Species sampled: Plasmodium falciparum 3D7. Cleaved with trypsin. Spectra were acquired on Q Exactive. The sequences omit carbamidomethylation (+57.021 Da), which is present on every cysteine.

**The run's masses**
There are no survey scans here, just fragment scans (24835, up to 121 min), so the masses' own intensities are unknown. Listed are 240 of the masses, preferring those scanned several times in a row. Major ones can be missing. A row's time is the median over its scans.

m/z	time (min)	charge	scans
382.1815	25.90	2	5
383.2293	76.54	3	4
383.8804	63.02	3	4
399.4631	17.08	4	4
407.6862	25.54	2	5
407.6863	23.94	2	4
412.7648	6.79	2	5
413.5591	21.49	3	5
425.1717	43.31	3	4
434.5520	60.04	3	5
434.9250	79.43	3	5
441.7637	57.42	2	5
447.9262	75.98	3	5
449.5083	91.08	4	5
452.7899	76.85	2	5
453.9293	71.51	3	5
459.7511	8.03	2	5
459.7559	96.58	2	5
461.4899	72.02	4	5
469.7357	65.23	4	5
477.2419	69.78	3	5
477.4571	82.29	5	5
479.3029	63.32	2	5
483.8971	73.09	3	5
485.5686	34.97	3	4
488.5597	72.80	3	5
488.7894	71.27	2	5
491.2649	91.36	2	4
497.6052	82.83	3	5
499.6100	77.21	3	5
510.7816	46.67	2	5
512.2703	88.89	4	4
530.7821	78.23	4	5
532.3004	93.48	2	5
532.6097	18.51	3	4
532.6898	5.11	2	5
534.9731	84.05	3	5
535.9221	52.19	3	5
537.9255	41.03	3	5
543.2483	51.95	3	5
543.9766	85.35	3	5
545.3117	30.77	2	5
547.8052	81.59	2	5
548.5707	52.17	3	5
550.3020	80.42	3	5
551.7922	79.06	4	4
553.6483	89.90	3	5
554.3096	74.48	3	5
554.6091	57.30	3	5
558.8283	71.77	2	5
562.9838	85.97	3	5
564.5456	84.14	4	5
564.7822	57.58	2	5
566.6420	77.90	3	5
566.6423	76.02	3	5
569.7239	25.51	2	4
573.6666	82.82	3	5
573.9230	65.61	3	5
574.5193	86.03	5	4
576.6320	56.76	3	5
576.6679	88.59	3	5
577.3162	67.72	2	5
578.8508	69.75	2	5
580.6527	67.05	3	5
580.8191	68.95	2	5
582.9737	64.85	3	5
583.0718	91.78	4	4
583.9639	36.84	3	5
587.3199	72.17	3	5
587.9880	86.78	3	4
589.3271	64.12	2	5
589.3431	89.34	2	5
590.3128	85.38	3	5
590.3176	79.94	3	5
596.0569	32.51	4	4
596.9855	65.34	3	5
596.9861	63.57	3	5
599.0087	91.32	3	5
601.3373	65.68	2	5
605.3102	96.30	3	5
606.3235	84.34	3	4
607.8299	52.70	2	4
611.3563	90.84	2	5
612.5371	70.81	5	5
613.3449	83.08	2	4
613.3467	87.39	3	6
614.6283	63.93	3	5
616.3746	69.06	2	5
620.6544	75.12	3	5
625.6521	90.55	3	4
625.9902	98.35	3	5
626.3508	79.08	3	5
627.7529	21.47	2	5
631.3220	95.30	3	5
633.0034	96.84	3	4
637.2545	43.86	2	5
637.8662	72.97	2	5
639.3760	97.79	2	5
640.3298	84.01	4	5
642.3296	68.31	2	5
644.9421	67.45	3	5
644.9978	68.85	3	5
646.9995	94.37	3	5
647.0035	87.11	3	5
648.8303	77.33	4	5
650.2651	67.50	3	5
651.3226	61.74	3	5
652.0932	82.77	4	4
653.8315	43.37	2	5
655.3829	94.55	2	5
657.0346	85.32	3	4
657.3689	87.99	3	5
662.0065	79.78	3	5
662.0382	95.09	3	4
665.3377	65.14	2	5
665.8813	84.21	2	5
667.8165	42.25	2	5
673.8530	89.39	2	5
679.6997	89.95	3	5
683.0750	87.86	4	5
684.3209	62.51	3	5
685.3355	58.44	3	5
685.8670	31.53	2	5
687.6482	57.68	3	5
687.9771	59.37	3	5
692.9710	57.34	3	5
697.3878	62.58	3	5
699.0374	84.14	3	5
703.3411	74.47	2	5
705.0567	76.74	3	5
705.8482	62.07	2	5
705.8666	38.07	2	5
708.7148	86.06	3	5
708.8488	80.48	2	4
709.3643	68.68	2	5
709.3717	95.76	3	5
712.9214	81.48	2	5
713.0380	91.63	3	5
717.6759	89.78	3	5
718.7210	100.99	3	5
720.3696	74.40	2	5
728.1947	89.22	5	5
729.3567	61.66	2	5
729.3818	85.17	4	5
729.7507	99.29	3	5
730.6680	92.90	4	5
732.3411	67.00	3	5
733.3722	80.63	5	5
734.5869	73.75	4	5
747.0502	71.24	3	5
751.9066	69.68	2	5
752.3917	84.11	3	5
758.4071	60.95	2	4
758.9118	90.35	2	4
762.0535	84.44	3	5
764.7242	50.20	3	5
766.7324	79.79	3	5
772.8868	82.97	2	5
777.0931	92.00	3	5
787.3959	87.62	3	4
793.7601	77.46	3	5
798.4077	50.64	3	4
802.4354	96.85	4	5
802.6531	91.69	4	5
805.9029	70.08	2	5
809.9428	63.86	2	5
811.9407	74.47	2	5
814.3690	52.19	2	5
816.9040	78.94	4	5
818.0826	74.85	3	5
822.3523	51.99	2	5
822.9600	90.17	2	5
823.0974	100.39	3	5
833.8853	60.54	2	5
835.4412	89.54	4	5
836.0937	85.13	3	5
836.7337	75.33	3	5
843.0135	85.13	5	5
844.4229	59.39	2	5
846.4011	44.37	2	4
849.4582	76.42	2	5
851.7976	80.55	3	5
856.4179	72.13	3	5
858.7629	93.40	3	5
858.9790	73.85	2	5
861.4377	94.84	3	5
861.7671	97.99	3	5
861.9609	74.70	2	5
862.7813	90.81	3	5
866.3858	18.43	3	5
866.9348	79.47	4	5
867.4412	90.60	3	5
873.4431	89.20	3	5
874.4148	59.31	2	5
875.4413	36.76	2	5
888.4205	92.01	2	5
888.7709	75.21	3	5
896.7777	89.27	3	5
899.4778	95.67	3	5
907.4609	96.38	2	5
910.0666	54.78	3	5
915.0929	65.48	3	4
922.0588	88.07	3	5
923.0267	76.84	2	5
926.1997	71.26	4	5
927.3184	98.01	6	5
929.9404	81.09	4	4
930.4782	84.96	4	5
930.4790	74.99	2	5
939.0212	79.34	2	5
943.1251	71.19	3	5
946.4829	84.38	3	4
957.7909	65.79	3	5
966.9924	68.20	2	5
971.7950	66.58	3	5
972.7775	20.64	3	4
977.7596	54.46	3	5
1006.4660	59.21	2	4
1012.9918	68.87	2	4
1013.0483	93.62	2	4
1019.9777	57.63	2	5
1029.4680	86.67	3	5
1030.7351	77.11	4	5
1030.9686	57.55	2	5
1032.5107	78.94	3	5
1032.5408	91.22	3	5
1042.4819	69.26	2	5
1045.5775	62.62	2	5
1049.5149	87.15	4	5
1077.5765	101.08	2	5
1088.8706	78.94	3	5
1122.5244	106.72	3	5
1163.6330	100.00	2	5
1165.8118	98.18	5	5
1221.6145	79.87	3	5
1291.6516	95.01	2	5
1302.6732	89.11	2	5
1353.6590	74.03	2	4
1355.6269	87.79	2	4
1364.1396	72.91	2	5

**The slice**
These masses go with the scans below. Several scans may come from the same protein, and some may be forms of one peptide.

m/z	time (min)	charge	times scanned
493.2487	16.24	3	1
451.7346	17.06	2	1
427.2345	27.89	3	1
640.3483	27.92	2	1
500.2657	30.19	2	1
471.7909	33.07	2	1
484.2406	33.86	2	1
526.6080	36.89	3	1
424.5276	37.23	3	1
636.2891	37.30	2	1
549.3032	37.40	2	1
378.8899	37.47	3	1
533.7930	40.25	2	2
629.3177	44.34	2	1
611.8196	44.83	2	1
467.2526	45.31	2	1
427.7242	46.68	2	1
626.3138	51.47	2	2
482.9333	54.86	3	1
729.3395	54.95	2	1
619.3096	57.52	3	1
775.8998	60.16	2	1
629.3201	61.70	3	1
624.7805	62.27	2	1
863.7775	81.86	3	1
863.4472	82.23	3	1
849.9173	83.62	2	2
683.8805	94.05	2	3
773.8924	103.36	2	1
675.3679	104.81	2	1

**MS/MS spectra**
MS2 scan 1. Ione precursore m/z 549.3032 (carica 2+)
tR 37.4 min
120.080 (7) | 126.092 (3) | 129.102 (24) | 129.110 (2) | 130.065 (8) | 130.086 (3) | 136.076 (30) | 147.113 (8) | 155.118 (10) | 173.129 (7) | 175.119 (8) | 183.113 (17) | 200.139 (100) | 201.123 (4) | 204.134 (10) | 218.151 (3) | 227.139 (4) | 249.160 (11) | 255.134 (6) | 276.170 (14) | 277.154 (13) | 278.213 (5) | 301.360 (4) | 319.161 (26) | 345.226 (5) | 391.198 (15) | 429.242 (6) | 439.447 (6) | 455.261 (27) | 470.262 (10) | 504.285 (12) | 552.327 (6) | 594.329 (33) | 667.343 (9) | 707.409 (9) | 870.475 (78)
Possible identities:
- NIYIFKN[Deamidated]GK [99%]
Protein: Alpha/beta hydrolase (PF3D7_1306200, Q8IEQ3)
Assigned peaks:
m/z 120.080: imm F
m/z 129.102: y1-H2O
m/z 130.086: y1-NH3
m/z 136.076: imm Y
m/z 147.113: y1
m/z 200.139: a2
m/z 204.134: y2
m/z 249.160: int(IY-CO)
m/z 276.170: int(FK)
m/z 277.154: int(IY)
m/z 319.161: y3
m/z 391.198: b3
m/z 504.285: b4
m/z 594.329: y5
m/z 707.409: y6
m/z 870.475: y7

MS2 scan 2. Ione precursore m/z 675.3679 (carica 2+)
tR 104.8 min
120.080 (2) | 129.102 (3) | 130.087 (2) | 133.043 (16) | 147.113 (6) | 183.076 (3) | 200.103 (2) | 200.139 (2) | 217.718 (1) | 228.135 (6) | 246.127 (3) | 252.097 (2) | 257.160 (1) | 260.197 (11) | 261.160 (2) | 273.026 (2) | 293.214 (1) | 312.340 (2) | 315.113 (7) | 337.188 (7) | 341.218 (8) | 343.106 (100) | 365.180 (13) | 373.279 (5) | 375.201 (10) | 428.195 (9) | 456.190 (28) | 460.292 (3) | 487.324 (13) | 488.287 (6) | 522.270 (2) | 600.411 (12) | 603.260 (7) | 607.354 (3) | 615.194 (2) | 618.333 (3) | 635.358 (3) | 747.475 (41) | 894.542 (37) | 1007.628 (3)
Possible identities:
- [Gln->pyro-Glu]-QACLFFLNILK [99%]
Protein: Alpha/beta hydrolase (PF3D7_1306200, Q8IEQ3)
Assigned peaks:
m/z 120.080: imm F
m/z 129.102: y1-H2O
m/z 130.087: y1-NH3
m/z 133.043: imm C(cam)
m/z 147.113: y1
m/z 183.076: b2
m/z 200.139: int(LN-CO)
m/z 228.135: int(LN)
m/z 260.197: y2
m/z 261.160: int(LF)
m/z 315.113: a3
m/z 341.218: int(LNI)
m/z 343.106: b3
m/z 373.279: y3
m/z 375.201: int(FLN)
m/z 428.195: a4
m/z 456.190: b4
m/z 487.324: y4
m/z 488.287: int(FLNI)
m/z 522.270: int(FFLN)
m/z 600.411: y5
m/z 603.260: b5
m/z 747.475: y6
m/z 894.542: y7
m/z 1007.628: y8

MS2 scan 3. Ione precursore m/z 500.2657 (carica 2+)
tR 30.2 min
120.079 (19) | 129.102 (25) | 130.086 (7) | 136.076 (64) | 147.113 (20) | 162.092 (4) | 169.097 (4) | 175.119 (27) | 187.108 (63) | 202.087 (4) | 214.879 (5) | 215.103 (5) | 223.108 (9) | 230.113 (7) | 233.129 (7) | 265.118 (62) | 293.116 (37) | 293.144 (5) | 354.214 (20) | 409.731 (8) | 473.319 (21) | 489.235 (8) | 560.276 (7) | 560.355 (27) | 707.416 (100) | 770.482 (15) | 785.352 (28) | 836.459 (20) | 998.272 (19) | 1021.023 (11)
Possible identities:
- YEFSGLKR [90%]
Protein: Parasitophorous vacuolar protein 5, putative (PF3D7_0925900, Q8I2Q0)
Assigned peaks:
m/z 120.079: imm F
m/z 136.076: imm Y
m/z 175.119: y1
m/z 265.118: a2
m/z 293.116: b2
m/z 354.214: y6^2
m/z 409.731: y7-H2O^2
m/z 473.319: y4
m/z 560.355: y5
m/z 707.416: y6
m/z 836.459: y7

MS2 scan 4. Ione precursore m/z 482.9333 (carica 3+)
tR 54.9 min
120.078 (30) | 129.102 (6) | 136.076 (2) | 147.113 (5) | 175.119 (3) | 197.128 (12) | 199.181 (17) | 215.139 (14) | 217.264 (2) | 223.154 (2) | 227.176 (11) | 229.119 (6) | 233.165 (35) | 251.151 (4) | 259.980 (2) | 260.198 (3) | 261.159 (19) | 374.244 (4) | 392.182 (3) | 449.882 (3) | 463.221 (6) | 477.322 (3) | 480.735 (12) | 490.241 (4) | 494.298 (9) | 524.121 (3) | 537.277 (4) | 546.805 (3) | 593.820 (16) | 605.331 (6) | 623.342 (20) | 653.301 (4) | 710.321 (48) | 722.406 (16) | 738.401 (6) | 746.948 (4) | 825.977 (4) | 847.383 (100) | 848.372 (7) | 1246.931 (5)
Possible identities:
- LFLLLHGYNSNR [99%]
Protein: Alpha/beta hydrolase (PF3D7_1306200, Q8IEQ3)
Assigned peaks:
m/z 136.076: imm Y
m/z 175.119: y1
m/z 199.181: int(LL-CO)
m/z 223.154: int(LH-CO)
m/z 227.176: int(LL)
m/z 233.165: a2
m/z 251.151: int(LH)
m/z 261.159: b2
m/z 374.244: b3
m/z 477.322: int(LLLH)
m/z 480.735: y8^2
m/z 490.241: y4
m/z 537.277: y9^2
m/z 593.820: y10^2
m/z 653.301: y5
m/z 710.321: y6
m/z 847.383: y7

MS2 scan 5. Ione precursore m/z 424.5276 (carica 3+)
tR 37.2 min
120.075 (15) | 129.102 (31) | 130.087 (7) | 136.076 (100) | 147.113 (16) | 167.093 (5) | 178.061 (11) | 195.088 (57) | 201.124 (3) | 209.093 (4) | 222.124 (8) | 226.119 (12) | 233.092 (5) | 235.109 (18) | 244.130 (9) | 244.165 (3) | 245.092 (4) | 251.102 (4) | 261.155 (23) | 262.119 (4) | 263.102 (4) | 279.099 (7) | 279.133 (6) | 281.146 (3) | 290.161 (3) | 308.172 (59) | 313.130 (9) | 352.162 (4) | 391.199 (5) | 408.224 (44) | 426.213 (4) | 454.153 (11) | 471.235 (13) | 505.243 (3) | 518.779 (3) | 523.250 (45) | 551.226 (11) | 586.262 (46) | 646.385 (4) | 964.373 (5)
Possible identities:
- GHLYDYDFNK [99%]
Protein: Alpha/beta hydrolase (PF3D7_1306200, Q8IEQ3)
Assigned peaks:
m/z 129.102: y1-H2O
m/z 130.087: y1-NH3
m/z 136.076: imm Y
m/z 147.113: y1
m/z 167.093: a2
m/z 195.088: b2
m/z 235.109: int(DF-CO)
m/z 244.130: y2-NH3
m/z 251.102: int(YD-CO)
m/z 261.155: y2
m/z 262.119: int(FN)
m/z 263.102: int(DF)
m/z 279.099: int(YD)
m/z 290.161: b3-H2O
m/z 308.172: b3
m/z 391.199: y3-NH3
m/z 408.224: y3
m/z 471.235: b4
m/z 505.243: y4-H2O
m/z 523.250: y4
m/z 586.262: b5

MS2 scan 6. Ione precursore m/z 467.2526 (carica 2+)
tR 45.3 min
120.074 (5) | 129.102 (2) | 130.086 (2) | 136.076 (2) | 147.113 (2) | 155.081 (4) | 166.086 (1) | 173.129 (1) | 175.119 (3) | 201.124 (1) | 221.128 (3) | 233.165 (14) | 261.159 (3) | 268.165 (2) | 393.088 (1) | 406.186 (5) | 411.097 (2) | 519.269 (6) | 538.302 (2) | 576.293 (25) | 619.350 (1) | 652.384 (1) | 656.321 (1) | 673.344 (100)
Possible identities:
- IFPGLACR [99%]
Protein: Parasitophorous vacuolar protein 5, putative (PF3D7_0925900, Q8I2Q0)
Assigned peaks:
m/z 155.081: int(PG)
m/z 175.119: y1
m/z 233.165: a2
m/z 261.159: b2
m/z 268.165: int(PGL)
m/z 406.186: y3
m/z 519.269: y4
m/z 576.293: y5
m/z 656.321: y6-NH3
m/z 673.344: y6

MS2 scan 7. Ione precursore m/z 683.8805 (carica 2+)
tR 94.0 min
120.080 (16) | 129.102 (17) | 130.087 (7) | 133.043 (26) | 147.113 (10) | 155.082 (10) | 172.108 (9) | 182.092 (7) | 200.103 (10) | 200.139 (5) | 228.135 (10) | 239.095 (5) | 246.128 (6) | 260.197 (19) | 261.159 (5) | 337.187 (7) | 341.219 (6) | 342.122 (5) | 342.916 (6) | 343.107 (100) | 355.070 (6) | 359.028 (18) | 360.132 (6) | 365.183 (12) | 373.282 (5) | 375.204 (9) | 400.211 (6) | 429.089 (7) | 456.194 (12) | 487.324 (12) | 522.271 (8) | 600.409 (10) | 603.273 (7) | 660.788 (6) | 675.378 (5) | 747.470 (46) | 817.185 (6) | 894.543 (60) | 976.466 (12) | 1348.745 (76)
Against scan 2, this peptide measures about 17.03 Da heavier. Recurring here: that scan's y1, y2, y3, y4, y5, y6 and y7. Shifted by that mass: that scan's b2 to 200.103, b3 to 360.132.
Possible identities:
- QACLFFLNILK [99%]
Protein: Alpha/beta hydrolase (PF3D7_1306200, Q8IEQ3)
Assigned peaks:
m/z 120.080: imm F
m/z 129.102: y1-H2O
m/z 130.087: y1-NH3
m/z 133.043: imm C(cam)
m/z 147.113: y1
m/z 172.108: a2
m/z 182.092: b2-H2O
m/z 200.103: b2
m/z 200.139: int(LN-CO)
m/z 228.135: int(LN)
m/z 260.197: y2
m/z 261.159: int(LF)
m/z 341.219: int(LNI)
m/z 342.122: b3-H2O
m/z 343.107: b3-NH3
m/z 360.132: b3
m/z 373.282: y3
m/z 375.204: int(FLN)
m/z 456.194: b4-NH3
m/z 487.324: y4
m/z 522.271: int(FFLN)
m/z 600.409: y5
m/z 747.470: y6
m/z 894.543: y7
m/z 976.466: b8-H2O

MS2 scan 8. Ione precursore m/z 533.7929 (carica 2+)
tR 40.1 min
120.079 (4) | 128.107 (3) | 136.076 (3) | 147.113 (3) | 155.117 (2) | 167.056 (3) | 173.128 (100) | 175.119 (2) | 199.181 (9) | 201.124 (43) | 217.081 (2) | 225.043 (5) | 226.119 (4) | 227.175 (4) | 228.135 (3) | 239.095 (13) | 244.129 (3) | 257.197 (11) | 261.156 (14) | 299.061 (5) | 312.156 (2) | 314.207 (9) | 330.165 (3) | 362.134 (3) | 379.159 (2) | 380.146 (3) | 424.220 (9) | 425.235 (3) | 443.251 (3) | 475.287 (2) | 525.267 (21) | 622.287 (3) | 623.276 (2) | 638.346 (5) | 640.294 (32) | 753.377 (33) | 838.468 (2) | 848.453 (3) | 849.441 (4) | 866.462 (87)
Possible identities:
- TVLLDTYNK [99%]
Protein: Parasitophorous vacuolar protein 5, putative (PF3D7_0925900, Q8I2Q0)
Assigned peaks:
m/z 136.076: imm Y
m/z 147.113: y1
m/z 173.128: a2
m/z 199.181: int(LL-CO)
m/z 201.124: b2
m/z 217.081: int(DT)
m/z 227.175: int(LL)
m/z 244.129: y2-NH3
m/z 261.156: y2
m/z 312.156: int(LDT-H2O)
m/z 314.207: b3
m/z 330.165: int(LDT)
m/z 362.134: int(DTY-H2O)
m/z 379.159: int(TYN)
m/z 380.146: int(DTY)
m/z 424.220: y3
m/z 443.251: int(LLDT)
m/z 525.267: y4
m/z 622.287: y5-H2O
m/z 640.294: y5
m/z 753.377: y6
m/z 848.453: y7-H2O
m/z 849.441: y7-NH3
m/z 866.462: y7

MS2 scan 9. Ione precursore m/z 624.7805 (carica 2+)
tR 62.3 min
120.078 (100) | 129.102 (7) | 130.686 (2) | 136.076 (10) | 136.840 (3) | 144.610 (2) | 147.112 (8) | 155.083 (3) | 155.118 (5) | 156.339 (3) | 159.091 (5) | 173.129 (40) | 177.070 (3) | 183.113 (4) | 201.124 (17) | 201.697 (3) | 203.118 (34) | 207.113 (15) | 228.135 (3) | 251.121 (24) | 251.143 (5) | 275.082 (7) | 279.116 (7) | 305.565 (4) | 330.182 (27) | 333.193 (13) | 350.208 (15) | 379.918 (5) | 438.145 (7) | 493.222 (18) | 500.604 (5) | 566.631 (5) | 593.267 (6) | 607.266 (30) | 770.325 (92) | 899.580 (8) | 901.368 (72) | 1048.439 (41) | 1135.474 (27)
Possible identities:
- LSFMYNCWK [99%]
Protein: Copper transport protein (PF3D7_1439000, Q8IL79)
Assigned peaks:
m/z 120.078: imm F
m/z 129.102: y1-H2O
m/z 136.076: imm Y
m/z 147.112: y1
m/z 159.091: imm W
m/z 173.129: a2
m/z 183.113: b2-H2O
m/z 201.124: b2
m/z 251.121: int(FM-CO)
m/z 275.082: int(NC)
m/z 279.116: int(FM)
m/z 330.182: b3-H2O
m/z 333.193: y2
m/z 438.145: int(YNC)
m/z 493.222: y3
m/z 607.266: y4
m/z 770.325: y5
m/z 901.368: y6
m/z 1048.439: y7
m/z 1135.474: y8

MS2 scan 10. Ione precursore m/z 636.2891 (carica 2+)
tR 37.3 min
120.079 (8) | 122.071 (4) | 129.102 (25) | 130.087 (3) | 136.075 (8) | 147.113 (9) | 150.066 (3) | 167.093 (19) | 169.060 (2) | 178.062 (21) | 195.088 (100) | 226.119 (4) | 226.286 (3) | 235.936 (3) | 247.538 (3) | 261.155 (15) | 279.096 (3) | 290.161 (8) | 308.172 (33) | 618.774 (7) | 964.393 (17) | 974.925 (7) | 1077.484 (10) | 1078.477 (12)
The same neutral mass as scan 5, in a different charge state and at about the same time. Recurring here: that scan's b2, b3, y1 and y2.
Possible identities:
- GHLYDYDFNK [90%]
Protein: Alpha/beta hydrolase (PF3D7_1306200, Q8IEQ3)
Assigned peaks:
m/z 120.079: imm F
m/z 129.102: y1-H2O
m/z 130.087: y1-NH3
m/z 136.075: imm Y
m/z 147.113: y1
m/z 167.093: a2
m/z 195.088: b2
m/z 261.155: y2
m/z 279.096: int(YD)
m/z 290.161: b3-H2O
m/z 308.172: b3
m/z 964.393: y7
m/z 1077.484: y8

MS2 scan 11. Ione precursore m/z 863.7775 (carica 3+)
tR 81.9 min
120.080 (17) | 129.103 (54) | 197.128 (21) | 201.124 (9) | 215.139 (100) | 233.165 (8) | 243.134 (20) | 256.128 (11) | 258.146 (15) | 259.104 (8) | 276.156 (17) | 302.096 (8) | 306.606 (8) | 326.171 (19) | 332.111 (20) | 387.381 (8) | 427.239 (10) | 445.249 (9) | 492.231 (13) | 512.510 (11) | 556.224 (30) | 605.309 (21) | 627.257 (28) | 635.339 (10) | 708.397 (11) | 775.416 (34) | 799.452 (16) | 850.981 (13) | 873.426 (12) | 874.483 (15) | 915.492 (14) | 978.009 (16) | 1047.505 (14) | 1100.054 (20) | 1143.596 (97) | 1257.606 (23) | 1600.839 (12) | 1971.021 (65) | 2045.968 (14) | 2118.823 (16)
Possible identities:
- ELTDDALMVTLKNPGDVGLLTDEK selected as M+2 [85%]
Protein: CCAAT-box DNA binding protein subunit B (PF3D7_0618000, C6KT20)
Assigned peaks:
m/z 129.103: y1-H2O
m/z 201.124: int(VT)
m/z 215.139: a2
m/z 243.134: b2
m/z 258.146: y2-H2O
m/z 276.156: y2
m/z 302.096: int(DDA)
m/z 326.171: b3-H2O
m/z 332.111: int(TDD)
m/z 445.249: int(LMVT)
m/z 492.231: y4
m/z 556.224: b5-H2O
m/z 605.309: y5
m/z 627.257: b6-H2O
m/z 775.416: y7
m/z 874.483: y8
m/z 915.492: y17^2
m/z 1143.596: y11

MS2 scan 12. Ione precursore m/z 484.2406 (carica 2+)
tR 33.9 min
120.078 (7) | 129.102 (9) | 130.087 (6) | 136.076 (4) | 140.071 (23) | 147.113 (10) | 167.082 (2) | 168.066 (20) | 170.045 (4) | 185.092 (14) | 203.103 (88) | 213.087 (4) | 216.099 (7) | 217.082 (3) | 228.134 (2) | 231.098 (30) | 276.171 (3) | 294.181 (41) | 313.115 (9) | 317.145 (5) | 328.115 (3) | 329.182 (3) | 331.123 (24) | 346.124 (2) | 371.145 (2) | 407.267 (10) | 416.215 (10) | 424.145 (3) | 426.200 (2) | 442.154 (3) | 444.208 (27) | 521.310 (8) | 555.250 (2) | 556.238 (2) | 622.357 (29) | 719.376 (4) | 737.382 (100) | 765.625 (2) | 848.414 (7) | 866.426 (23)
Possible identities:
- TEDTNIFK [99%]
Protein: Copper transport protein (PF3D7_1439000, Q8IL79)
Assigned peaks:
m/z 129.102: y1-H2O
m/z 130.087: y1-NH3
m/z 147.113: y1
m/z 203.103: a2
m/z 213.087: b2-H2O
m/z 216.099: int(TN)
m/z 217.082: int(DT)
m/z 228.134: int(NI)
m/z 231.098: b2
m/z 276.171: y2-H2O
m/z 294.181: y2
m/z 313.115: int(DTN-H2O)
m/z 328.115: b3-H2O
m/z 329.182: int(TNI)
m/z 331.123: int(DTN)
m/z 346.124: b3
m/z 407.267: y3
m/z 444.208: int(DTNI)
m/z 521.310: y4
m/z 622.357: y5
m/z 719.376: y6-H2O
m/z 737.382: y6
m/z 848.414: y7-H2O
m/z 866.426: y7

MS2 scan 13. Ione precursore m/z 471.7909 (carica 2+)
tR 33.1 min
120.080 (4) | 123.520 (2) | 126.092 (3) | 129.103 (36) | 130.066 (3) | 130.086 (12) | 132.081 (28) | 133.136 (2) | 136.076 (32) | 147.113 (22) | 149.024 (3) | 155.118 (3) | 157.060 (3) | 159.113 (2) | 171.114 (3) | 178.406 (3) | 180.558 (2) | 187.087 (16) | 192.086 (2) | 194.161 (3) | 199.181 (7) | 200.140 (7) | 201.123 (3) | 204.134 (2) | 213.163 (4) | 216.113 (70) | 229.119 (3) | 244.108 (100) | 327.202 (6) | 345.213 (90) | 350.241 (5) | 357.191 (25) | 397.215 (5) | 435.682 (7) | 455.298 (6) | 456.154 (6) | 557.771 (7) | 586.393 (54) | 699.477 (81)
Possible identities:
- GWLIKPTK [95%]
Protein: Alpha/beta hydrolase (PF3D7_1306200, Q8IEQ3)
Assigned peaks:
m/z 129.103: y1-H2O
m/z 130.086: y1-NH3
m/z 147.113: y1
m/z 216.113: a2
m/z 244.108: b2
m/z 327.202: y3-H2O
m/z 345.213: y3
m/z 350.241: y6^2
m/z 357.191: b3
m/z 455.298: y4-H2O
m/z 586.393: y5
m/z 699.477: y6

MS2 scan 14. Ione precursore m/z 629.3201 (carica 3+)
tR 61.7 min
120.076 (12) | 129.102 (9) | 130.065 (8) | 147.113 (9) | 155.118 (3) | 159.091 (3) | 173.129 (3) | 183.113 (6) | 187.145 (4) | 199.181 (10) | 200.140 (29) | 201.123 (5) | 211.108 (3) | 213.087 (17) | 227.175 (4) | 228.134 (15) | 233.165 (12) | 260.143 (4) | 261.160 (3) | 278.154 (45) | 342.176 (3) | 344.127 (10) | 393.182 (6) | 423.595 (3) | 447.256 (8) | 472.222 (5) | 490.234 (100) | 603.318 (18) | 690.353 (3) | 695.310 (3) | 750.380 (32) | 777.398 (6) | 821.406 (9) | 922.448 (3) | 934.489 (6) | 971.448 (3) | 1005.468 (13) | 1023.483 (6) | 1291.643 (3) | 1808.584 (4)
Possible identities:
- NLNIHNDTTIFIPDMK [99%]
Protein: Alpha/beta hydrolase (PF3D7_1306200, Q8IEQ3)
Assigned peaks:
m/z 129.102: y1-H2O
m/z 147.113: y1
m/z 200.140: a2
m/z 211.108: b2-NH3
m/z 213.087: int(PD)
m/z 228.134: b2
m/z 233.165: int(IF-CO)
m/z 260.143: y2-H2O
m/z 261.160: int(IF)
m/z 278.154: y2
m/z 342.176: b3
m/z 344.127: int(PDM)
m/z 393.182: y3
m/z 472.222: y4-H2O
m/z 490.234: y4
m/z 603.318: y5
m/z 690.353: b12-NH3^2
m/z 750.380: y6
m/z 821.406: b7
m/z 922.448: b8
m/z 1005.468: b9-H2O
m/z 1023.483: b9

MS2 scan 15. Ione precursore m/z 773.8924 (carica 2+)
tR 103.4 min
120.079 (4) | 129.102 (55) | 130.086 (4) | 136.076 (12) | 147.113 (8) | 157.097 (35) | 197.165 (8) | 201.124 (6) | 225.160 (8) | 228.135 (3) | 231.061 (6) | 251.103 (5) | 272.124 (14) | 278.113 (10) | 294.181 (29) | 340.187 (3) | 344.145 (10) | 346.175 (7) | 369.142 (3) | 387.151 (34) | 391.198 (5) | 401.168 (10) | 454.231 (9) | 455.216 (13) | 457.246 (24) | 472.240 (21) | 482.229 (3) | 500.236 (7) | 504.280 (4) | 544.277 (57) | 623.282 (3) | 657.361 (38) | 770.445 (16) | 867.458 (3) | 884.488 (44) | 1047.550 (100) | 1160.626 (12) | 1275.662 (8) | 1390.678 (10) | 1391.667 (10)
Possible identities:
- GVDDIYNILSYFK [99%]
Protein: Alpha/beta hydrolase (PF3D7_1306200, Q8IEQ3)
Assigned peaks:
m/z 120.079: imm F
m/z 129.102: a2
m/z 130.086: y1-NH3
m/z 136.076: imm Y
m/z 147.113: y1
m/z 157.097: b2
m/z 201.124: int(LS)
m/z 228.135: int(NI)
m/z 231.061: int(DD)
m/z 251.103: int(SY)
m/z 272.124: b3
m/z 278.113: int(YN)
m/z 294.181: y2
m/z 344.145: int(DDI)
m/z 369.142: b4-H2O
m/z 387.151: b4
m/z 391.198: int(IYN)
m/z 457.246: y3
m/z 472.240: a5
m/z 482.229: b5-H2O
m/z 500.236: b5
m/z 504.280: int(IYNI)
m/z 544.277: y4
m/z 657.361: y5
m/z 770.445: y6
m/z 867.458: y7-NH3
m/z 884.488: y7
m/z 1047.550: y8
m/z 1160.626: y9
m/z 1275.662: y10
m/z 1390.678: y11

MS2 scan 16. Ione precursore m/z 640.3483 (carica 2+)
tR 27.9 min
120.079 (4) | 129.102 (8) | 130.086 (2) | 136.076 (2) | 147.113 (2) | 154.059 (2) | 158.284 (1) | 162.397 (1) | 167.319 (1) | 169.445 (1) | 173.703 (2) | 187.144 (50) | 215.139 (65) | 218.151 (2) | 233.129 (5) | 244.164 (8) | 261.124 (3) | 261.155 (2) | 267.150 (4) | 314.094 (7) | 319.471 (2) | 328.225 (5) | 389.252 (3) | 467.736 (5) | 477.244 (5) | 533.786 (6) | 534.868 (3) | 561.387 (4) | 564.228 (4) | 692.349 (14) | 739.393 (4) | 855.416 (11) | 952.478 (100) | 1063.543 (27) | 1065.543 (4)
Possible identities:
- TIIPYSTDKNK [99%]
Protein: Alpha/beta hydrolase (PF3D7_1306200, Q8IEQ3)
Assigned peaks:
m/z 129.102: y1-H2O
m/z 130.086: y1-NH3
m/z 136.076: imm Y
m/z 147.113: y1
m/z 187.144: a2
m/z 215.139: b2
m/z 233.129: int(PY-CO)
m/z 261.124: int(PY)
m/z 261.155: y2
m/z 328.225: b3
m/z 389.252: y3
m/z 467.736: y8-H2O^2
m/z 564.228: int(PYSTD)
m/z 692.349: y6
m/z 855.416: y7
m/z 952.478: y8
m/z 1065.543: y9

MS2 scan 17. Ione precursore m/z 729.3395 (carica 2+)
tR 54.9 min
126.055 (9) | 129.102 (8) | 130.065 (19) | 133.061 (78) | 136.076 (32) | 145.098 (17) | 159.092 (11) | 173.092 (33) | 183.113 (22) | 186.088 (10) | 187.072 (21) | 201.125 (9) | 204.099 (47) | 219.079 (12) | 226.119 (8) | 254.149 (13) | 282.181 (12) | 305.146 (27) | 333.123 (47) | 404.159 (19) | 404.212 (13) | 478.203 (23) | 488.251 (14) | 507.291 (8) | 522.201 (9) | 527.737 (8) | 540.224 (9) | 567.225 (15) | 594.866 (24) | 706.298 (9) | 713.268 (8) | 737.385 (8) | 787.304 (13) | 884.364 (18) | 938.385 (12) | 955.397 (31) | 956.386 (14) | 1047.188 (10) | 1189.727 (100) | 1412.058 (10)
Possible identities:
- NAM[Oxidation]AYYGPAVVTAN [99%]
Protein: Glideosome associated protein with multiple membrane spans 1 (PF3D7_1323700, Q8IE80)
Assigned peaks:
m/z 133.061: y1
m/z 136.076: imm Y
m/z 145.098: int(TA-CO)
m/z 173.092: int(TA)
m/z 183.113: int(VT-H2O)
m/z 186.088: b2
m/z 187.072: y2-NH3
m/z 201.125: int(VT)
m/z 204.099: y2
m/z 219.079: int(AM[Oxidation])
m/z 226.119: int(GPA)
m/z 305.146: y3
m/z 333.123: b3
m/z 404.159: b4
m/z 404.212: y4
m/z 567.225: b5
m/z 713.268: b6-NH3
m/z 787.304: b7
m/z 884.364: b8
m/z 938.385: b9-NH3
m/z 955.397: b9

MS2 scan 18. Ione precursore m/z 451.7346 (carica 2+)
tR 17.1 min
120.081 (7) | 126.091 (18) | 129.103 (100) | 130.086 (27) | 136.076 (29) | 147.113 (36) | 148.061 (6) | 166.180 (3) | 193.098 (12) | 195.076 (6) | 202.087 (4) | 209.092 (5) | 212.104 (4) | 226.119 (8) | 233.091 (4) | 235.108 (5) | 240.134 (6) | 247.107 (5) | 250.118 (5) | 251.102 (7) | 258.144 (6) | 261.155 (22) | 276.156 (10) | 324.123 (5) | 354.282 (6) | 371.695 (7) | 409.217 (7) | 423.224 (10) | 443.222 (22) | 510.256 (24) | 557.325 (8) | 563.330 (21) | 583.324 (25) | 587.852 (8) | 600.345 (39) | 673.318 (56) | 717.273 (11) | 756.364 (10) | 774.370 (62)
Possible identities:
- KTYSFEK [99%]
Protein: CCAAT-box DNA binding protein subunit B (PF3D7_0618000, C6KT20)
Assigned peaks:
m/z 120.081: imm F
m/z 129.103: y1-H2O
m/z 130.086: y1-NH3
m/z 136.076: imm Y
m/z 147.113: y1
m/z 233.091: int(YS-H2O)
m/z 235.108: int(SF)
m/z 251.102: int(YS)
m/z 258.144: y2-H2O
m/z 276.156: y2
m/z 423.224: y3
m/z 443.222: p-NH3^2
m/z 510.256: y4
m/z 673.318: y5
m/z 774.370: y6

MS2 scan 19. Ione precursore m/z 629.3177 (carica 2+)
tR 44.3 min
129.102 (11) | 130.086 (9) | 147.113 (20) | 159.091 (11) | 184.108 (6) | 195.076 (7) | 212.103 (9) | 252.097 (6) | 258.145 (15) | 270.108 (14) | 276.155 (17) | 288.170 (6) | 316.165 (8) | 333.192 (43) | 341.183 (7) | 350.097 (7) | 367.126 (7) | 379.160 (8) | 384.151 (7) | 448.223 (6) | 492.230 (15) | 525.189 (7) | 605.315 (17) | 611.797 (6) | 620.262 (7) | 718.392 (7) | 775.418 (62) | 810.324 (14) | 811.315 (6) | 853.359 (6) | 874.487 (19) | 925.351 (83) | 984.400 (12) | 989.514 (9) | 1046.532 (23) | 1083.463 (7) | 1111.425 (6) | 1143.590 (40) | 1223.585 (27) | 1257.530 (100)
Possible identities:
- NPGDVGLLTDEK [99%]
Protein: CCAAT-box DNA binding protein subunit B (PF3D7_0618000, C6KT20)
Assigned peaks:
m/z 129.102: y1-H2O
m/z 130.086: y1-NH3
m/z 147.113: y1
m/z 184.108: a2
m/z 195.076: b2-NH3
m/z 212.103: b2
m/z 252.097: b3-NH3
m/z 258.145: y2-H2O
m/z 270.108: int(PGD)
m/z 276.155: y2
m/z 367.126: b4-NH3
m/z 384.151: b4
m/z 492.230: y4
m/z 605.315: y5
m/z 718.392: y6
m/z 775.418: y7
m/z 874.487: y8
m/z 989.514: y9
m/z 1046.532: y10
m/z 1143.590: y11

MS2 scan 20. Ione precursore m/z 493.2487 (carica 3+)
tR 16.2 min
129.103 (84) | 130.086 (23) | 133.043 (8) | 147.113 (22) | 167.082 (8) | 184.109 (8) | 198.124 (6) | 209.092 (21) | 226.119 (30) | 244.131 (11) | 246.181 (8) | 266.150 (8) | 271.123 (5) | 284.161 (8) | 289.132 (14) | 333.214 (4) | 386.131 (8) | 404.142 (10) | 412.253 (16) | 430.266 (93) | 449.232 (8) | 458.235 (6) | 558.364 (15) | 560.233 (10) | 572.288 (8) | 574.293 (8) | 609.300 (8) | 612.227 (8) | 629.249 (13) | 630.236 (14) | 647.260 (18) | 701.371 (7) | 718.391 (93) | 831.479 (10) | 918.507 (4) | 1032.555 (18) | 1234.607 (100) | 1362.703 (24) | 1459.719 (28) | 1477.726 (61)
Possible identities:
- DKSDNSICKPSVK [99%]
Protein: Copper transport protein (PF3D7_1439000, Q8IL79)
Assigned peaks:
m/z 129.103: y1-H2O
m/z 130.086: y1-NH3
m/z 133.043: imm C(cam)
m/z 147.113: y1
m/z 226.119: b2-H2O
m/z 244.131: b2
m/z 246.181: y2
m/z 266.150: int(PSV-H2O)
m/z 284.161: int(PSV)
m/z 289.132: int(CK)
m/z 333.214: y3
m/z 404.142: int(SDNS)
m/z 412.253: y4-H2O
m/z 430.266: y4
m/z 558.364: y5
m/z 560.233: b5
m/z 574.293: y10^2
m/z 609.300: y11-NH3^2
m/z 629.249: b6-H2O
m/z 630.236: b6-NH3
m/z 647.260: b6
m/z 701.371: y6-NH3
m/z 718.391: y6
m/z 831.479: y7
m/z 918.507: y8
m/z 1032.555: y9
m/z 1234.607: y11
m/z 1362.703: y12
m/z 1477.726: p

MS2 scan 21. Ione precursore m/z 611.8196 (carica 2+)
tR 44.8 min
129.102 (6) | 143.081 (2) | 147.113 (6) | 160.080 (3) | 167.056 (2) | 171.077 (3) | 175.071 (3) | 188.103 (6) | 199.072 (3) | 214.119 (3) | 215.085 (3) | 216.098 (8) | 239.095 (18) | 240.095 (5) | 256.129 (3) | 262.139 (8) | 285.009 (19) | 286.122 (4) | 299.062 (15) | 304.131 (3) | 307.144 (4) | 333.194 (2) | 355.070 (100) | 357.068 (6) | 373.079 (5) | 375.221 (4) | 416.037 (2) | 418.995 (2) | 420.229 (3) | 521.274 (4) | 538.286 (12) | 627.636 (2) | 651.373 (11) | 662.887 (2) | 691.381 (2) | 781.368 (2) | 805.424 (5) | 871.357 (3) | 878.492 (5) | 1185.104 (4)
Possible identities:
- NTENIIYIDK [99%]
Protein: Alpha/beta hydrolase (PF3D7_1306200, Q8IEQ3)
Assigned peaks:
m/z 129.102: y1-H2O
m/z 147.113: y1
m/z 188.103: a2
m/z 199.072: b2-NH3
m/z 216.098: b2
m/z 262.139: y2
m/z 375.221: y3
m/z 538.286: y4
m/z 651.373: y5
m/z 878.492: y7
Looks chimeric with: MTAINAVTICK (2+, m/z 611.32): b3 304.131, y2 307.144, y3 420.229, y4 521.274, y6 691.381, y7 805.424

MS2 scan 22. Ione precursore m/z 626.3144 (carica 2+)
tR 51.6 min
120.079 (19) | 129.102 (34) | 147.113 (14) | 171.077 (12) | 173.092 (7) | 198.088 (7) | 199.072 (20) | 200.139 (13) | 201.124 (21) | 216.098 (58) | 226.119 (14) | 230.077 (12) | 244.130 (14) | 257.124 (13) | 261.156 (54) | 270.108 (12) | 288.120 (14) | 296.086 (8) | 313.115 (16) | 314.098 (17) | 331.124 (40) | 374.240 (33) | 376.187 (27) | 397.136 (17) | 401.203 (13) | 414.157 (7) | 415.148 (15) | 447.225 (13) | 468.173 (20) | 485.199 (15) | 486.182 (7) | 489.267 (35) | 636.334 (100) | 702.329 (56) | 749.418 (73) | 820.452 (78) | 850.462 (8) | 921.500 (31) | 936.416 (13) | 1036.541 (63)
Possible identities:
- TNDTAIFDINK [99%]
Protein: Alpha/beta hydrolase (PF3D7_1306200, Q8IEQ3)
Assigned peaks:
m/z 120.079: imm F
m/z 129.102: y1-H2O
m/z 147.113: y1
m/z 173.092: int(TA)
m/z 198.088: b2-H2O
m/z 199.072: b2-NH3
m/z 216.098: b2
m/z 230.077: int(ND)
m/z 244.130: y2-NH3
m/z 261.156: y2
m/z 270.108: int(DTA-H2O)
m/z 288.120: int(DTA)
m/z 313.115: b3-H2O
m/z 314.098: b3-NH3
m/z 331.124: b3
m/z 374.240: y3
m/z 376.187: int(IFD)
m/z 401.203: int(DTAI)
m/z 414.157: b4-H2O
m/z 415.148: b4-NH3
m/z 447.225: int(AIFD)
m/z 485.199: b5-H2O
m/z 486.182: b5-NH3
m/z 489.267: y4
m/z 636.334: y5
m/z 749.418: y6
m/z 820.452: y7
m/z 921.500: y8

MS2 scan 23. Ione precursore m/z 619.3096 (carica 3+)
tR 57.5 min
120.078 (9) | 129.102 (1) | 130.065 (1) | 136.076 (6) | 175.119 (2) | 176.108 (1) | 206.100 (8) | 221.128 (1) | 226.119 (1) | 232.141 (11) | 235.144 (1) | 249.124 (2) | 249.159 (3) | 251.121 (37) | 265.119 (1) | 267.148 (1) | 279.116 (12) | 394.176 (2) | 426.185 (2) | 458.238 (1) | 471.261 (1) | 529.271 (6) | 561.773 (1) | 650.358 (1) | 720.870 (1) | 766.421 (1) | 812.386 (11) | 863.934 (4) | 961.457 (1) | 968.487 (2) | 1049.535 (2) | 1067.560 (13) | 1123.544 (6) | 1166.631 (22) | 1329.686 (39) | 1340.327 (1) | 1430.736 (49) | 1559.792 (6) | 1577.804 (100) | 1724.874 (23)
Possible identities:
- MFFTYVVRPGEAPEGR [99%]
Protein: Glideosome associated protein with multiple membrane spans 1 (PF3D7_1323700, Q8IE80)
Assigned peaks:
m/z 120.078: imm F
m/z 136.076: imm Y
m/z 175.119: y1
m/z 221.128: int(FT-CO)
m/z 232.141: y2
m/z 249.124: int(FT)
m/z 251.121: a2
m/z 265.119: int(TY)
m/z 279.116: b2
m/z 426.185: b3
m/z 458.238: y4
m/z 529.271: y5
m/z 812.386: y8
m/z 968.487: y9
m/z 1049.535: y10-H2O
m/z 1067.560: y10
m/z 1166.631: y11
m/z 1329.686: y12
m/z 1430.736: y13
m/z 1559.792: y14-H2O
m/z 1577.804: y14
m/z 1724.874: y15

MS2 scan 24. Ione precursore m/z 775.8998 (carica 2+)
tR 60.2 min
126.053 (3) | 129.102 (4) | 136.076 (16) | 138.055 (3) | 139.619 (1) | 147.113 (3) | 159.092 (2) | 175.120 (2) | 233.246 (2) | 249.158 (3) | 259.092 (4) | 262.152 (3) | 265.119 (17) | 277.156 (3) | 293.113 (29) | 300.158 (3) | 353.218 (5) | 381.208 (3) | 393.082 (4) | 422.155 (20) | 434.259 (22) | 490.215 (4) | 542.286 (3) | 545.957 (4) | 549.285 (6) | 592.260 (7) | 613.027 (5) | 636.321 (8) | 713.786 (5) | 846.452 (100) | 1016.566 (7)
Possible identities:
- YEEIGIPISN[Deamidated]STVK [99%]
Protein: Alpha/beta hydrolase (PF3D7_1306200, Q8IEQ3)
Assigned peaks:
m/z 129.102: y1-H2O
m/z 136.076: imm Y
m/z 147.113: y1
m/z 259.092: int(EE)
m/z 265.119: a2
m/z 293.113: b2
m/z 422.155: b3
m/z 434.259: y4
m/z 549.285: y5
m/z 592.260: b5
m/z 636.321: y6
m/z 846.452: y8
m/z 1016.566: y10

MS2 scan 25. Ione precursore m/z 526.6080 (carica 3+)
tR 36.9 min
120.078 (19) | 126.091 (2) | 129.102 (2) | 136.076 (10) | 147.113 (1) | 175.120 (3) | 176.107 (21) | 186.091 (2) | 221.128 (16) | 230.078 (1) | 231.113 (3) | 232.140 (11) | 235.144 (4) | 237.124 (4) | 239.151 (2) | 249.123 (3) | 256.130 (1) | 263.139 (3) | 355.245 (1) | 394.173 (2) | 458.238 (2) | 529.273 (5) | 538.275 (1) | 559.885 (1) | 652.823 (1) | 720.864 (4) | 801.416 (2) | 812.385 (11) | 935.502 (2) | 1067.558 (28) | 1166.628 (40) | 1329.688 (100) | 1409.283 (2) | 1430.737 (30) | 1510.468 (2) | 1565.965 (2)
Relative to scan 23, the neutral mass is about 278.10 Da lighter. The peaks in common include that scan's y2, y4, y5, y8, y10, y11, y12 and y13.
Possible identities:
- FTYVVRPGEAPEGR [99%]
Protein: Glideosome associated protein with multiple membrane spans 1 (PF3D7_1323700, Q8IE80)
Assigned peaks:
m/z 136.076: imm Y
m/z 175.120: y1
m/z 221.128: a2
m/z 231.113: b2-H2O
m/z 232.140: y2
m/z 235.144: int(YV-CO)
m/z 249.123: b2
m/z 263.139: int(YV)
m/z 355.245: int(VVR)
m/z 394.173: b3-H2O
m/z 458.238: y4
m/z 529.273: y5
m/z 812.385: y8
m/z 1067.558: y10
m/z 1166.628: y11
m/z 1329.688: y12
m/z 1430.737: y13

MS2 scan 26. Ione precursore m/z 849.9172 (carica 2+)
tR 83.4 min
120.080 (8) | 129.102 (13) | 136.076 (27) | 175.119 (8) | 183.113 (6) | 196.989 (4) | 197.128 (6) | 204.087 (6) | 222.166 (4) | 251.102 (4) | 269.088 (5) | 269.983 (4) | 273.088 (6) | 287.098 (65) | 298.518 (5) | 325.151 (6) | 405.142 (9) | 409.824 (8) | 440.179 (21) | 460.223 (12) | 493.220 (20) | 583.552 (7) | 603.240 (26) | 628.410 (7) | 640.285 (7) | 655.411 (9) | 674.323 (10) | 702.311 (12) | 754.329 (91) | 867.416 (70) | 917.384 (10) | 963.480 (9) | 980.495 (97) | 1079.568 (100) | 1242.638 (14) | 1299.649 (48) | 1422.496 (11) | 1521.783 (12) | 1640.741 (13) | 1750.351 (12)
Possible identities:
- DGNLGYVLINFSCAR [99%]
Protein: Parasitophorous vacuolar protein 5, putative (PF3D7_0925900, Q8I2Q0)
Assigned peaks:
m/z 120.080: imm F
m/z 136.076: imm Y
m/z 175.119: y1
m/z 269.088: b3-H2O
m/z 287.098: b3
m/z 440.179: b5-NH3
m/z 493.220: y4
m/z 603.240: b6-NH3
m/z 640.285: y5
m/z 702.311: b7-NH3
m/z 754.329: y6
m/z 867.416: y7
m/z 963.480: y8-NH3
m/z 980.495: y8
m/z 1079.568: y9
m/z 1242.638: y10
m/z 1299.649: y11

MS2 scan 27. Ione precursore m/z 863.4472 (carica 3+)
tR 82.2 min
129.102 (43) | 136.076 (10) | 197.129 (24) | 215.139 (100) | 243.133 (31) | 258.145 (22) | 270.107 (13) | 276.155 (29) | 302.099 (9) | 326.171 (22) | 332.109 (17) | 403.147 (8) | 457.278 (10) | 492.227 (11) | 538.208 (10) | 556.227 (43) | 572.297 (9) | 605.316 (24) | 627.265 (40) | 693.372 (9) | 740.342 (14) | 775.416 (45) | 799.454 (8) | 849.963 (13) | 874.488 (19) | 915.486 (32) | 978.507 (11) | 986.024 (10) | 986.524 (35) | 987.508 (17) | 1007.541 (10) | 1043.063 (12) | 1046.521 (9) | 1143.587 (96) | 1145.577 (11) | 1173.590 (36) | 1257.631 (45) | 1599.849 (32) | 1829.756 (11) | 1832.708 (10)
Possible identities:
- ELTDDALMVTLKNPGDVGLLTDEK selected as M+1 [99%]
Protein: CCAAT-box DNA binding protein subunit B (PF3D7_0618000, C6KT20)
Assigned peaks:
m/z 129.102: y1-H2O
m/z 215.139: a2
m/z 243.133: b2
m/z 258.145: y2-H2O
m/z 270.107: int(PGD)
m/z 276.155: y2
m/z 302.099: int(DDA)
m/z 326.171: b3-H2O
m/z 332.109: int(TDD)
m/z 403.147: int(TDDA)
m/z 457.278: int(TLKN)
m/z 492.227: y4
m/z 556.227: b5-H2O
m/z 572.297: y11^2
m/z 605.316: y5
m/z 627.265: b6-H2O
m/z 693.372: y13^2
m/z 740.342: b7-H2O
m/z 775.416: y7
m/z 849.963: y16^2
m/z 874.488: y8
m/z 915.486: y17^2
m/z 1007.541: y19^2
m/z 1046.521: y10
m/z 1143.587: y11
m/z 1257.631: y12
m/z 1599.849: y15

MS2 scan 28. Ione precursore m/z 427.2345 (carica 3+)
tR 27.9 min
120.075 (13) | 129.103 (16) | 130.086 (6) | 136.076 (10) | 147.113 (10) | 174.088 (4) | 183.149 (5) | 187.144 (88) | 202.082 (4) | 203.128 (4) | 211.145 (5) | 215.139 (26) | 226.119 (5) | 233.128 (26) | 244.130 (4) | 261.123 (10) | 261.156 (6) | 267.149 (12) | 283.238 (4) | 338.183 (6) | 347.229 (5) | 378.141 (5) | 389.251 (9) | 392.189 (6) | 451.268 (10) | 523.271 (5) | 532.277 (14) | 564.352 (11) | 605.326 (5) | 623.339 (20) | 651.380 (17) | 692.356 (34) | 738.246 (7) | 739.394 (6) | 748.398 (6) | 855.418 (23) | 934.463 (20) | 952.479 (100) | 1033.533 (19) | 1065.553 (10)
The same neutral mass as scan 16, in a different charge state and at about the same time. Recurring here: that scan's b2, y1, y2, y3, y6, y7, y8 and y9.
Possible identities:
- TIIPYSTDKNK [99%]
Protein: Alpha/beta hydrolase (PF3D7_1306200, Q8IEQ3)
Assigned peaks:
m/z 129.103: y1-H2O
m/z 130.086: y1-NH3
m/z 136.076: imm Y
m/z 147.113: y1
m/z 183.149: int(IP-CO)
m/z 187.144: a2
m/z 211.145: int(IP)
m/z 215.139: b2
m/z 233.128: int(PY-CO)
m/z 244.130: y2-NH3
m/z 261.123: int(PY)
m/z 261.156: y2
m/z 389.251: y3
m/z 605.326: y5
m/z 692.356: y6
m/z 855.418: y7
m/z 934.463: y8-H2O
m/z 952.479: y8
m/z 1065.553: y9

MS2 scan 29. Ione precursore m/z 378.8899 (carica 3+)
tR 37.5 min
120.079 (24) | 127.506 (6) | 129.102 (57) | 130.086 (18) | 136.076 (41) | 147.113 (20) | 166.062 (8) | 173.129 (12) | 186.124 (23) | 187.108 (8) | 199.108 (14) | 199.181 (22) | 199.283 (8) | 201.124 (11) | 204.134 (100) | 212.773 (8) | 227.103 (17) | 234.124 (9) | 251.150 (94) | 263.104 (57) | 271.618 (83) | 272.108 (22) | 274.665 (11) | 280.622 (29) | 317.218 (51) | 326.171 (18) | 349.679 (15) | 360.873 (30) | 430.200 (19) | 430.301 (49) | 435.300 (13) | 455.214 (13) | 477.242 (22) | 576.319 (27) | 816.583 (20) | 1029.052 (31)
Possible identities:
- IHPEVELIGK [98%]
Protein: Exported protein (Hyp9) (PF3D7_0201500, O96120)
Assigned peaks:
m/z 129.102: y1-H2O
m/z 130.086: y1-NH3
m/z 147.113: y1
m/z 186.124: y2-H2O
m/z 187.108: y2-NH3
m/z 204.134: y2
m/z 251.150: b2
m/z 317.218: y3
m/z 326.171: int(PEV)
m/z 430.301: y4
m/z 455.214: int(PEVE)
m/z 477.242: b4
m/z 576.319: b5

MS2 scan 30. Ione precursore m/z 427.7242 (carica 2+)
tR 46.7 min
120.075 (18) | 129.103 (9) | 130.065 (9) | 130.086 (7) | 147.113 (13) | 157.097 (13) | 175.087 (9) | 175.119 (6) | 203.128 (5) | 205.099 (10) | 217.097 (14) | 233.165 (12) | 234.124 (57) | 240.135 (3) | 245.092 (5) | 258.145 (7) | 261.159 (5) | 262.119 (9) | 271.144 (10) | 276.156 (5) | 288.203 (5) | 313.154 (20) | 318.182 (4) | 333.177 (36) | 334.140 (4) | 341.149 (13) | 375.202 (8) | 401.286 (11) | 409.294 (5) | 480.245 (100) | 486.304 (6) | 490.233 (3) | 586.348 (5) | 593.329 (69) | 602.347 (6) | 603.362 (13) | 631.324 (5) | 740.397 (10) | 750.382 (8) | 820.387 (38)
Possible identities:
- NFIFGEK [99%]
Protein: Parasitophorous vacuolar protein 5, putative (PF3D7_0925900, Q8I2Q0)
Assigned peaks:
m/z 129.103: y1-H2O
m/z 130.086: y1-NH3
m/z 147.113: y1
m/z 205.099: int(FG)
m/z 233.165: int(FI-CO)
m/z 234.124: a2
m/z 245.092: b2-NH3
m/z 258.145: y2-H2O
m/z 261.159: int(FI)
m/z 262.119: b2
m/z 276.156: y2
m/z 318.182: int(IFG)
m/z 333.177: y3
m/z 334.140: int(FGE)
m/z 375.202: b3
m/z 480.245: y4
m/z 593.329: y5
m/z 740.397: y6

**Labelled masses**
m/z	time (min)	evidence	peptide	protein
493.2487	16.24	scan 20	DKSDNSICKPSVK	Copper transport protein (Q8IL79)
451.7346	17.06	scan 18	KTYSFEK	CCAAT-box DNA binding protein subunit B (C6KT20)
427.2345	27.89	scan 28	TIIPYSTDKNK	Alpha/beta hydrolase (Q8IEQ3)
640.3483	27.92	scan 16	TIIPYSTDKNK	Alpha/beta hydrolase (Q8IEQ3)
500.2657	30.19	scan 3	YEFSGLKR	Parasitophorous vacuolar protein 5, putative (Q8I2Q0)
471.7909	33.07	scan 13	GWLIKPTK	Alpha/beta hydrolase (Q8IEQ3)
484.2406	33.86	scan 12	TEDTNIFK	Copper transport protein (Q8IL79)
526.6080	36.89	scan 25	FTYVVRPGEAPEGR	Glideosome associated protein with multiple membrane spans 1 (Q8IE80)
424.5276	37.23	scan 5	GHLYDYDFNK	Alpha/beta hydrolase (Q8IEQ3)
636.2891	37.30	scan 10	GHLYDYDFNK	Alpha/beta hydrolase (Q8IEQ3)
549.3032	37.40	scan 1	NIYIFKN[Deamidated]GK	Alpha/beta hydrolase (Q8IEQ3)
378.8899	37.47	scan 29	IHPEVELIGK	Exported protein (Hyp9) (O96120)
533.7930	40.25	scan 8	TVLLDTYNK	Parasitophorous vacuolar protein 5, putative (Q8I2Q0)
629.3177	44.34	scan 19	NPGDVGLLTDEK	CCAAT-box DNA binding protein subunit B (C6KT20)
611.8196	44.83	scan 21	NTENIIYIDK	Alpha/beta hydrolase (Q8IEQ3)
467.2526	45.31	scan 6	IFPGLACR	Parasitophorous vacuolar protein 5, putative (Q8I2Q0)
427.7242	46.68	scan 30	NFIFGEK	Parasitophorous vacuolar protein 5, putative (Q8I2Q0)
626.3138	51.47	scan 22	TNDTAIFDINK	Alpha/beta hydrolase (Q8IEQ3)
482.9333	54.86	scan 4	LFLLLHGYNSNR	Alpha/beta hydrolase (Q8IEQ3)
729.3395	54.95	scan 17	NAM[Oxidation]AYYGPAVVTAN	Glideosome associated protein with multiple membrane spans 1 (Q8IE80)
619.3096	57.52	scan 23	MFFTYVVRPGEAPEGR	Glideosome associated protein with multiple membrane spans 1 (Q8IE80)
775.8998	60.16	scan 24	YEEIGIPISN[Deamidated]STVK	Alpha/beta hydrolase (Q8IEQ3)
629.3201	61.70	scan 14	NLNIHNDTTIFIPDMK	Alpha/beta hydrolase (Q8IEQ3)
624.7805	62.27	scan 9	LSFMYNCWK	Copper transport protein (Q8IL79)
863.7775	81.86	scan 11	ELTDDALMVTLKNPGDVGLLTDEK selected as M+2	CCAAT-box DNA binding protein subunit B (C6KT20)
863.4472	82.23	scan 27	ELTDDALMVTLKNPGDVGLLTDEK selected as M+1	CCAAT-box DNA binding protein subunit B (C6KT20)
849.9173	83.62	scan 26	DGNLGYVLINFSCAR	Parasitophorous vacuolar protein 5, putative (Q8I2Q0)
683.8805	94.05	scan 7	QACLFFLNILK	Alpha/beta hydrolase (Q8IEQ3)
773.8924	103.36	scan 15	GVDDIYNILSYFK	Alpha/beta hydrolase (Q8IEQ3)
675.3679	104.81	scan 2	[Gln->pyro-Glu]-QACLFFLNILK	Alpha/beta hydrolase (Q8IEQ3)

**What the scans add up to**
- Scans 1, 2, 4, 5, 7, 10, 13, 14, 15, 16, 21, 22, 24 and 28: 11 peptides of Alpha/beta hydrolase (PF3D7_1306200, Q8IEQ3). These scans cover residues 25-35, 166-187, 192-230, 236-248, 290-300, 303-312, 376-385 and 427-435 of its 478 residues.
- Scans 3, 6, 8, 26 and 30: 5 peptides of Parasitophorous vacuolar protein 5, putative (PF3D7_0925900, Q8I2Q0). These scans cover residues 62-69, 73-102 and 180-188 of its 217 residues.
- Scans 9, 12 and 20: 3 peptides of Copper transport protein (PF3D7_1439000, Q8IL79). These scans cover residues 21-33, 45-53 and 147-154 of its 235 residues.
- Scans 11, 18, 19 and 27: 3 peptides of CCAAT-box DNA binding protein subunit B (PF3D7_0618000, C6KT20). These scans cover residues 467-473 and 624-647 of its 795 residues.
- Scans 17, 23 and 25: 3 peptides of Glideosome associated protein with multiple membrane spans 1 (PF3D7_1323700, Q8IE80). These scans cover residues 1-16 and 272-285 of its 303 residues.